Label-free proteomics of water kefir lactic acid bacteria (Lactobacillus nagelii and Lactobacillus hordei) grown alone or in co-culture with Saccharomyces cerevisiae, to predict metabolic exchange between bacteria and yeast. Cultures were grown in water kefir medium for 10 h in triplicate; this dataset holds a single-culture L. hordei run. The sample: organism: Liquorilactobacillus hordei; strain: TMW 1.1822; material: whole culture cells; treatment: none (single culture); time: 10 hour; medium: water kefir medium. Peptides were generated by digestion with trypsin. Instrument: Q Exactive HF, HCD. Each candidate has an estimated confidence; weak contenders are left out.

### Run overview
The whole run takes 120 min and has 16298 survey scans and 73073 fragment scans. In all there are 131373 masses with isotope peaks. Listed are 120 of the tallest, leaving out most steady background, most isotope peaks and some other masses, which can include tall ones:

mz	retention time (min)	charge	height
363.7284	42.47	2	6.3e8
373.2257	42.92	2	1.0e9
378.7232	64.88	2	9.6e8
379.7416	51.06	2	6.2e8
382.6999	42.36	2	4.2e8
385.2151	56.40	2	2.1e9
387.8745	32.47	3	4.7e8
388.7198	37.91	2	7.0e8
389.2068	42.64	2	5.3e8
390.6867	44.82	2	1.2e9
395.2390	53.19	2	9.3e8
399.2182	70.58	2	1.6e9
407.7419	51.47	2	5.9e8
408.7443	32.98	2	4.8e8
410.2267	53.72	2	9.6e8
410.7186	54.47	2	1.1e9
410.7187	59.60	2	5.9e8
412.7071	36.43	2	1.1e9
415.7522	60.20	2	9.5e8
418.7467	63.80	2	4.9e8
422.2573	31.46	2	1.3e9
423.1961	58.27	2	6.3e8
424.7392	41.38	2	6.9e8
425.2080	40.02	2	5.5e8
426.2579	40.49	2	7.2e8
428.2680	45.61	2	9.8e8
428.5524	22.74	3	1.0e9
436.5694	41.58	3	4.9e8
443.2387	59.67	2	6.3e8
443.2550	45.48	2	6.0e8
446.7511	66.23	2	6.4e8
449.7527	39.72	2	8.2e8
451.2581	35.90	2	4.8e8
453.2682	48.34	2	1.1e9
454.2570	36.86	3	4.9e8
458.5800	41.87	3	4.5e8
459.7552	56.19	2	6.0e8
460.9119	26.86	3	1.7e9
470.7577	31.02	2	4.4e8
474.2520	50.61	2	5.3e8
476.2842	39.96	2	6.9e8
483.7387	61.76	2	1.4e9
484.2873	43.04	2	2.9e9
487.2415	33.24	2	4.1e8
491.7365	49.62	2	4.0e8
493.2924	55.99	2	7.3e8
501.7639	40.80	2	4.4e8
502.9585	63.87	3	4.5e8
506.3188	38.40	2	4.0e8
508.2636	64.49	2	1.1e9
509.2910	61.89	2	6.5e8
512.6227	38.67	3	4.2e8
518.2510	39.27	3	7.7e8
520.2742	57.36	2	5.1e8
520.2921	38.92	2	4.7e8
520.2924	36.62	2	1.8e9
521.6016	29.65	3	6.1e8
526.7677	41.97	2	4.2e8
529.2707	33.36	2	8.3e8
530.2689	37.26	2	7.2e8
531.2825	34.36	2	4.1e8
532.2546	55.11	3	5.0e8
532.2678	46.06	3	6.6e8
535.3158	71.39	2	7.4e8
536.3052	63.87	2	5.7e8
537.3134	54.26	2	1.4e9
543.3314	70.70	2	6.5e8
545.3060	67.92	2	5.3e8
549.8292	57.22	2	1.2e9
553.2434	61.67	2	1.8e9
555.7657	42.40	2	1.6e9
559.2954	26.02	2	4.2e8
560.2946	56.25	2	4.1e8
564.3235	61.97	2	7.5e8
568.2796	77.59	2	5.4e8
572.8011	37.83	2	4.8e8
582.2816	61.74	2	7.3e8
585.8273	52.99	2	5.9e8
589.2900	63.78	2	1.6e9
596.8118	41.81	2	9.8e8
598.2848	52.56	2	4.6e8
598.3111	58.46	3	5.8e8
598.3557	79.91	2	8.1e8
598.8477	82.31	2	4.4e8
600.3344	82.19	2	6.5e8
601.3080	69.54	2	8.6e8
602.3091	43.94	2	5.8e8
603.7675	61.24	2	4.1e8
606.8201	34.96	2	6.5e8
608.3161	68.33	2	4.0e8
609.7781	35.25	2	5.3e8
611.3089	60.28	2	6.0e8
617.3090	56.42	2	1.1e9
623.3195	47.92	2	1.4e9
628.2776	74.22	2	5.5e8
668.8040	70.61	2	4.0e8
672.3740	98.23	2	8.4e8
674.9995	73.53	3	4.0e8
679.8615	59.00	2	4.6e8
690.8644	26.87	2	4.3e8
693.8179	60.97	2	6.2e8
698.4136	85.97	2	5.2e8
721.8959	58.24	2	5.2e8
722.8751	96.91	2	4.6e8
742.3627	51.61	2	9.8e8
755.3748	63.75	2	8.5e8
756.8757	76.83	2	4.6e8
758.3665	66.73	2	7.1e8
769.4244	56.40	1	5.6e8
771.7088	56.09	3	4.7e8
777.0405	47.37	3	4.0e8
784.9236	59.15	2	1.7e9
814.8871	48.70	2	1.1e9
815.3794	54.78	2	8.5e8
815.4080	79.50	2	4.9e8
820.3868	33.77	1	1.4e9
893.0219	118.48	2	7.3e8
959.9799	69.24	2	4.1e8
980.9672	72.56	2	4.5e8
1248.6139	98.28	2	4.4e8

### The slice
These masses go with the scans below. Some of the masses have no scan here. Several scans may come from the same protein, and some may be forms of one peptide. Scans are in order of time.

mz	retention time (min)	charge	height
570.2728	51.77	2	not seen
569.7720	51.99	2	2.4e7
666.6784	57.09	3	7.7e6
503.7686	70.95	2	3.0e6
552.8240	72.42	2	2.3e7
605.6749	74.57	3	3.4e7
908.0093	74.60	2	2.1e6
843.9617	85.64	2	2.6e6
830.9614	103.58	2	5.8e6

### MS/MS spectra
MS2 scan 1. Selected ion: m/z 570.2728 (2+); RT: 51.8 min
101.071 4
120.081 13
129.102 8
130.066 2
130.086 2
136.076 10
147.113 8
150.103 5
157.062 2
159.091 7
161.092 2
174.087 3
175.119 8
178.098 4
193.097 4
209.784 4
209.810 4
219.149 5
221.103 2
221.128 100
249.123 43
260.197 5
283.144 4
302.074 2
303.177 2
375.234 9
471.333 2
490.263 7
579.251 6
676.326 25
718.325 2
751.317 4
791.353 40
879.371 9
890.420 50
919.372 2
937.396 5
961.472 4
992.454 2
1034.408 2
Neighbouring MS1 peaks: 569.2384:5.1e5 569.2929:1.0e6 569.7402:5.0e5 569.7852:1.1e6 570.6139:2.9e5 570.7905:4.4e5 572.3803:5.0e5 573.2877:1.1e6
Proposed peptide: TFVDGEDISR selected as M+1
Confidence: 99%
Runners-up: none
Protein: Fatty acid-binding protein DegV (BSQ49_00415, A0A3S6QRF8, Liquorilactobacillus hordei)
What each peak is: 120.081 [immonium F] | 175.119 [y1] | 221.128 [a2] | 249.123 [b2] | 375.234 [y3] | 490.263 [y4] | 676.326 [y6] | 791.353 [y7] | 890.420 [y8]

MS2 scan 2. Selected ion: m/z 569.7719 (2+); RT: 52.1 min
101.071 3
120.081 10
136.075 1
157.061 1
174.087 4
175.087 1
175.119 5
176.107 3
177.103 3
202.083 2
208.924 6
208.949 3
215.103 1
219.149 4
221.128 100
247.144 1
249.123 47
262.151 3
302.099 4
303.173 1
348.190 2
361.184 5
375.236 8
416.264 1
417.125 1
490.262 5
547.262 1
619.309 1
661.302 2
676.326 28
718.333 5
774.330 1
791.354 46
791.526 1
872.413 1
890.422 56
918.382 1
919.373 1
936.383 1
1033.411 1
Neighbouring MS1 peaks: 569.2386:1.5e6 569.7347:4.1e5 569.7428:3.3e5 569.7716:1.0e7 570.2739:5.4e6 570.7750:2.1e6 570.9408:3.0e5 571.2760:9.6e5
Proposed peptide: TFVDGEDISR
Confidence: 99%
Runners-up: none
Protein: Fatty acid-binding protein DegV (BSQ49_00415, A0A3S6QRF8, Liquorilactobacillus hordei)
What each peak is: 120.081 [immonium F] | 175.119 [y1] | 215.103 [VD internal] | 219.149 [FV-CO internal] | 221.128 [a2] | 247.144 [FV internal] | 249.123 [b2] | 262.151 [y2] | 302.099 [DGE internal] | 348.190 [b3] | 375.236 [y3] | 417.125 [DGED internal] | 490.262 [y4] | 619.309 [y5] | 676.326 [y6] | 774.330 [y7-NH3] | 791.354 [y7] | 872.413 [y8-H2O] | 890.422 [y8]

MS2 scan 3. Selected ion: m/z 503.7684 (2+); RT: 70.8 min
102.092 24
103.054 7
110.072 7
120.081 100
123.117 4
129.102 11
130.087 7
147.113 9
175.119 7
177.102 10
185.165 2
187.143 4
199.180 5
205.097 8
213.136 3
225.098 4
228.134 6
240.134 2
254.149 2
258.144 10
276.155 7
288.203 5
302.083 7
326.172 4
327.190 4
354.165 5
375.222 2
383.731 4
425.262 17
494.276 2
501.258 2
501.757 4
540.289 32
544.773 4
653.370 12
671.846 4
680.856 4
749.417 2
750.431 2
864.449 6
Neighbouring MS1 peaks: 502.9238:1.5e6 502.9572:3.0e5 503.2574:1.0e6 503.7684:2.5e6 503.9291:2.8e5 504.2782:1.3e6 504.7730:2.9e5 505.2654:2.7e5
Proposed peptide: [-17.0265]-QELIDHLR
Confidence: 99%
Runners-up: none
Protein: Fatty acid-binding protein DegV (BSQ49_00415, A0A3S6QRF8, Liquorilactobacillus hordei)
What each peak is: 110.072 [immonium H] | 175.119 [y1] | 288.203 [y2] | 326.172 [a3] | 327.190 [y5++] | 354.165 [b3] | 375.222 [y6-NH3++] | 383.731 [y6++] | 425.262 [y3] | 540.289 [y4] | 653.370 [y5]

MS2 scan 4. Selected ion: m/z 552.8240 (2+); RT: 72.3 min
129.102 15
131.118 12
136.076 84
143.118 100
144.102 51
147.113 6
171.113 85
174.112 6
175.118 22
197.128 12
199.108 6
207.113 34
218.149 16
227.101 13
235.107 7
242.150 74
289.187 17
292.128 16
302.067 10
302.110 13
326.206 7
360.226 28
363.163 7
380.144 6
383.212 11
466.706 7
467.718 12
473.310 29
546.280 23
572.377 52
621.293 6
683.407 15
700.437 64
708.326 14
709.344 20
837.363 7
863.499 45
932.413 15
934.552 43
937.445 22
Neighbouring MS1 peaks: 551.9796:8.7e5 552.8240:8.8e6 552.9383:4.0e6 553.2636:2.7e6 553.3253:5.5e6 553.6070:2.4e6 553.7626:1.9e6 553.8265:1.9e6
Proposed peptide: GLAYQVIAAAK
Confidence: 99%
Runners-up: none
Protein: Fatty acid-binding protein DegV (BSQ49_00415, A0A3S6QRF8, Liquorilactobacillus hordei)
What each peak is: 129.102 [y1-H2O] | 136.076 [immonium Y] | 143.118 [a2] | 147.113 [y1] | 171.113 [b2] | 207.113 [AY-CO internal] | 218.149 [y2] | 235.107 [AY internal] | 242.150 [b3] | 289.187 [y3] | 292.128 [YQ internal] | 360.226 [y4] | 473.310 [y5] | 572.377 [y6] | 683.407 [y7-NH3] | 700.437 [y7] | 863.499 [y8]

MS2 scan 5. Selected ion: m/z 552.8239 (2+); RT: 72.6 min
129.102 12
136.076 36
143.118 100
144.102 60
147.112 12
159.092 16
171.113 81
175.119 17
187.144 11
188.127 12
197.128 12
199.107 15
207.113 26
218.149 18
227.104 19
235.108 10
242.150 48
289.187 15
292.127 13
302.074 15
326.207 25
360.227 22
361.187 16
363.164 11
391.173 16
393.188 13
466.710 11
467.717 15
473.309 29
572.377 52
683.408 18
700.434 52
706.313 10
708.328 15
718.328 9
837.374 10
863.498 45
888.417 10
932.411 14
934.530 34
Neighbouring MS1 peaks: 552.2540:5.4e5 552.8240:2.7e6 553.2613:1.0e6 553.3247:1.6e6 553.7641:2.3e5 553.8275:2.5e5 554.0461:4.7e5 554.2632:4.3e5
The same precursor as scan 4 and at about the same time. The peaks in common include scan 4's y1, y2, y3, y4, y5, y6, y7 and y8.
Proposed peptide: GLAYQVIAAAK
Confidence: 99%
Runners-up: none
Protein: Fatty acid-binding protein DegV (BSQ49_00415, A0A3S6QRF8, Liquorilactobacillus hordei)
What each peak is: 129.102 [y1-H2O] | 136.076 [immonium Y] | 143.118 [a2] | 147.112 [y1] | 171.113 [b2] | 207.113 [AY-CO internal] | 218.149 [y2] | 235.108 [AY internal] | 242.150 [b3] | 289.187 [y3] | 292.127 [YQ internal] | 360.227 [y4] | 363.164 [AYQ internal] | 473.309 [y5] | 572.377 [y6] | 683.408 [y7-NH3] | 700.434 [y7] | 863.498 [y8] | 934.530 [y9]

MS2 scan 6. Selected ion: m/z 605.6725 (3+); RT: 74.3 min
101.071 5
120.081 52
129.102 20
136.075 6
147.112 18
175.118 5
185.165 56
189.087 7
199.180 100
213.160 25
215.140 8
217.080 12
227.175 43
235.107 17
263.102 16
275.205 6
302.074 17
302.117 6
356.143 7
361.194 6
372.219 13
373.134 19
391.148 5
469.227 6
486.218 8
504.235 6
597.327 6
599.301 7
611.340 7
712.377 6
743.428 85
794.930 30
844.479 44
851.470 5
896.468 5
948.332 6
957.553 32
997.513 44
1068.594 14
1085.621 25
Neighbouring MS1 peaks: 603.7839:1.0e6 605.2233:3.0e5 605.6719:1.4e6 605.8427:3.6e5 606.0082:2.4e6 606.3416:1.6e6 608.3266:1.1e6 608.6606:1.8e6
Proposed peptide: ILTDSSIQLTPEELKK
Confidence: 99%
Runners-up: none
Protein: Fatty acid-binding protein DegV (BSQ49_00415, A0A3S6QRF8, Liquorilactobacillus hordei)
What each peak is: 101.071 [immonium Q] | 129.102 [y1-H2O] | 147.112 [y1] | 189.087 [TD-CO internal] | 199.180 [a2] | 215.140 [LT internal] | 217.080 [TD internal] | 227.175 [b2] | 275.205 [y2] | 356.143 [PEE internal] | 372.219 [y6++] | 391.148 [TDSS internal] | 469.227 [PEEL internal] | 597.327 [PEELK internal] | 599.301 [b6-H2O] | 743.428 [y6] | 794.930 [y14++] | 844.479 [y7] | 851.470 [y15++] | 957.553 [y8] | 1068.594 [y9-NH3] | 1085.621 [y9]

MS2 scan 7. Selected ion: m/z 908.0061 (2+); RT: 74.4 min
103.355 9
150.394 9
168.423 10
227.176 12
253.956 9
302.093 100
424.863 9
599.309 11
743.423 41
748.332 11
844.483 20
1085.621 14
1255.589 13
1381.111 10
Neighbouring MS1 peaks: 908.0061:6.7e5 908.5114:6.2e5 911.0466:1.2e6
Same neutral mass as scan 6, at another charge and at about the same time. Recurring here: that scan's b2, y6, y7 and y9.
Proposed peptide: ILTDSSIQLTPEELKK
Confidence: 90%
Runners-up: none
Protein: Fatty acid-binding protein DegV (BSQ49_00415, A0A3S6QRF8, Liquorilactobacillus hordei)
What each peak is: 227.176 [b2] | 599.309 [b6-H2O] | 743.423 [y6] | 844.483 [y7] | 1085.621 [y9]

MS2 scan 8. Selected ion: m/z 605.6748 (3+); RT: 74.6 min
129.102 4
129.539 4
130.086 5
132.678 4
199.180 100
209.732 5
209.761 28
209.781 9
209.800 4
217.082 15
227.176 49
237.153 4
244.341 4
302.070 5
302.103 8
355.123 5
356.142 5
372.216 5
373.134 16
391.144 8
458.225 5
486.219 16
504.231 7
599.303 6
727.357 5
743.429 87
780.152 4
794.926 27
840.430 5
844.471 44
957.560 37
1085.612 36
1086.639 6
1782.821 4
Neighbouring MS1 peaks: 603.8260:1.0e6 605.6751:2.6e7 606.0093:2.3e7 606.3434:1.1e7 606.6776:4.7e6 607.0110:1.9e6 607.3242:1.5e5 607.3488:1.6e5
The same neutral mass as scan 7, at another charge and at about the same time. Shared peaks include scan 7's b2, y6, y7 and y9.
Proposed peptide: ILTDSSIQLTPEELKK
Confidence: 90%
Runners-up: none
Protein: Fatty acid-binding protein DegV (BSQ49_00415, A0A3S6QRF8, Liquorilactobacillus hordei)
What each peak is: 129.102 [y1-H2O] | 130.086 [y1-NH3] | 199.180 [a2] | 217.082 [TD internal] | 227.176 [b2] | 356.142 [PEE internal] | 372.216 [y6++] | 391.144 [TDSS internal] | 599.303 [b6-H2O] | 743.429 [y6] | 794.926 [y14++] | 844.471 [y7] | 957.560 [y8] | 1085.612 [y9]

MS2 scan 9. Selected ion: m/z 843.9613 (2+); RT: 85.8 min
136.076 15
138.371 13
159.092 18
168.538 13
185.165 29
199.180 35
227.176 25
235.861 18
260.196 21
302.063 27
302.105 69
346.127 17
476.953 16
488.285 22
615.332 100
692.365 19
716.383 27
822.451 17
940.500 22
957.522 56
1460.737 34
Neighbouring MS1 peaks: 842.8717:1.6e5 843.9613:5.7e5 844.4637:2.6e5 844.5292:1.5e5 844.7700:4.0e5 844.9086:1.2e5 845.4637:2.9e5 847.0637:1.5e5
Against scan 6, the neutral mass is about 128.09 Da lighter. The peaks in common include scan 6's b2. Shifted by that mass: scan 6's y6 to 615.332 (y5 here), y7 to 716.383 (y6 here), y9 to 957.522 (y8 here).
Proposed peptide: ILTDSSIQLTPEELK
Confidence: 90%
Runners-up: none
Protein: Fatty acid-binding protein DegV (BSQ49_00415, A0A3S6QRF8, Liquorilactobacillus hordei)
What each peak is: 199.180 [a2] | 227.176 [b2] | 260.196 [y2] | 615.332 [y5] | 716.383 [y6] | 940.500 [y8-NH3] | 957.522 [y8] | 1460.737 [y13]

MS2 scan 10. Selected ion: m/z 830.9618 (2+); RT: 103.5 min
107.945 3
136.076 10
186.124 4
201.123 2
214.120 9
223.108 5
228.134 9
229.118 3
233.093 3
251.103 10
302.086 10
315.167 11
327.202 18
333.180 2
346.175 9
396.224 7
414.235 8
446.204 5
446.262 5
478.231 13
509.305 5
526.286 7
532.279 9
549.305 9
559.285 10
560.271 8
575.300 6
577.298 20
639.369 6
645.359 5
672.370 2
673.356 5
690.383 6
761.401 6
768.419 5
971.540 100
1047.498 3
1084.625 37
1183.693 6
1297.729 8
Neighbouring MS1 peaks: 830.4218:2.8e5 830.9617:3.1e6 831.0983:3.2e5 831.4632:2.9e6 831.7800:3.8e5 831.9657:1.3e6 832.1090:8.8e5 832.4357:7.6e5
Proposed peptide: YSINVIPLSVEIEGK
Confidence: 99%
Runners-up: none
Protein: Fatty acid-binding protein DegV (BSQ49_00415, A0A3S6QRF8, Liquorilactobacillus hordei)
What each peak is: 136.076 [immonium Y] | 186.124 [y2-H2O] | 201.123 [SI internal] | 214.120 [NV internal] | 223.108 [a2] | 228.134 [IN internal] | 229.118 [VE internal] | 233.093 [b2-H2O] | 251.103 [b2] | 315.167 [y3-H2O] | 327.202 [INV internal] | 333.180 [y3] | 346.175 [b3-H2O] | 414.235 [SINV internal] | 446.262 [y4] | 478.231 [b4] | 526.286 [PLSVE internal] | 549.305 [a5] | 559.285 [b5-H2O] | 560.271 [b5-NH3] | 575.300 [y5] | 577.298 [b5] | 639.369 [PLSVEI internal] | 672.370 [b6-H2O] | 673.356 [b6-NH3] | 690.383 [b6] | 761.401 [y7] | 971.540 [y9] | 1084.625 [y10] | 1183.693 [y11] | 1297.729 [y12]

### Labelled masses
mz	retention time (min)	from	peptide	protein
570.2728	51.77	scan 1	TFVDGEDISR selected as M+1	Fatty acid-binding protein DegV (A0A3S6QRF8)
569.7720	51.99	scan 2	TFVDGEDISR	Fatty acid-binding protein DegV (A0A3S6QRF8)
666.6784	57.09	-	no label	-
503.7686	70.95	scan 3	[-17.0265]-QELIDHLR	Fatty acid-binding protein DegV (A0A3S6QRF8)
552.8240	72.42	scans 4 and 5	GLAYQVIAAAK	Fatty acid-binding protein DegV (A0A3S6QRF8)
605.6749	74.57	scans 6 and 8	ILTDSSIQLTPEELKK	Fatty acid-binding protein DegV (A0A3S6QRF8)
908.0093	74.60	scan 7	ILTDSSIQLTPEELKK	Fatty acid-binding protein DegV (A0A3S6QRF8)
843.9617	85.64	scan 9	ILTDSSIQLTPEELK	Fatty acid-binding protein DegV (A0A3S6QRF8)
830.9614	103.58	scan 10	YSINVIPLSVEIEGK	Fatty acid-binding protein DegV (A0A3S6QRF8)

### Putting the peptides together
- Scans 1, 2, 3, 4, 5, 6, 7, 8, 9 and 10: 6 peptides of Fatty acid-binding protein DegV (BSQ49_00415, A0A3S6QRF8, Liquorilactobacillus hordei). These scans cover residues 7-55 and 122-132 of its 284 residues.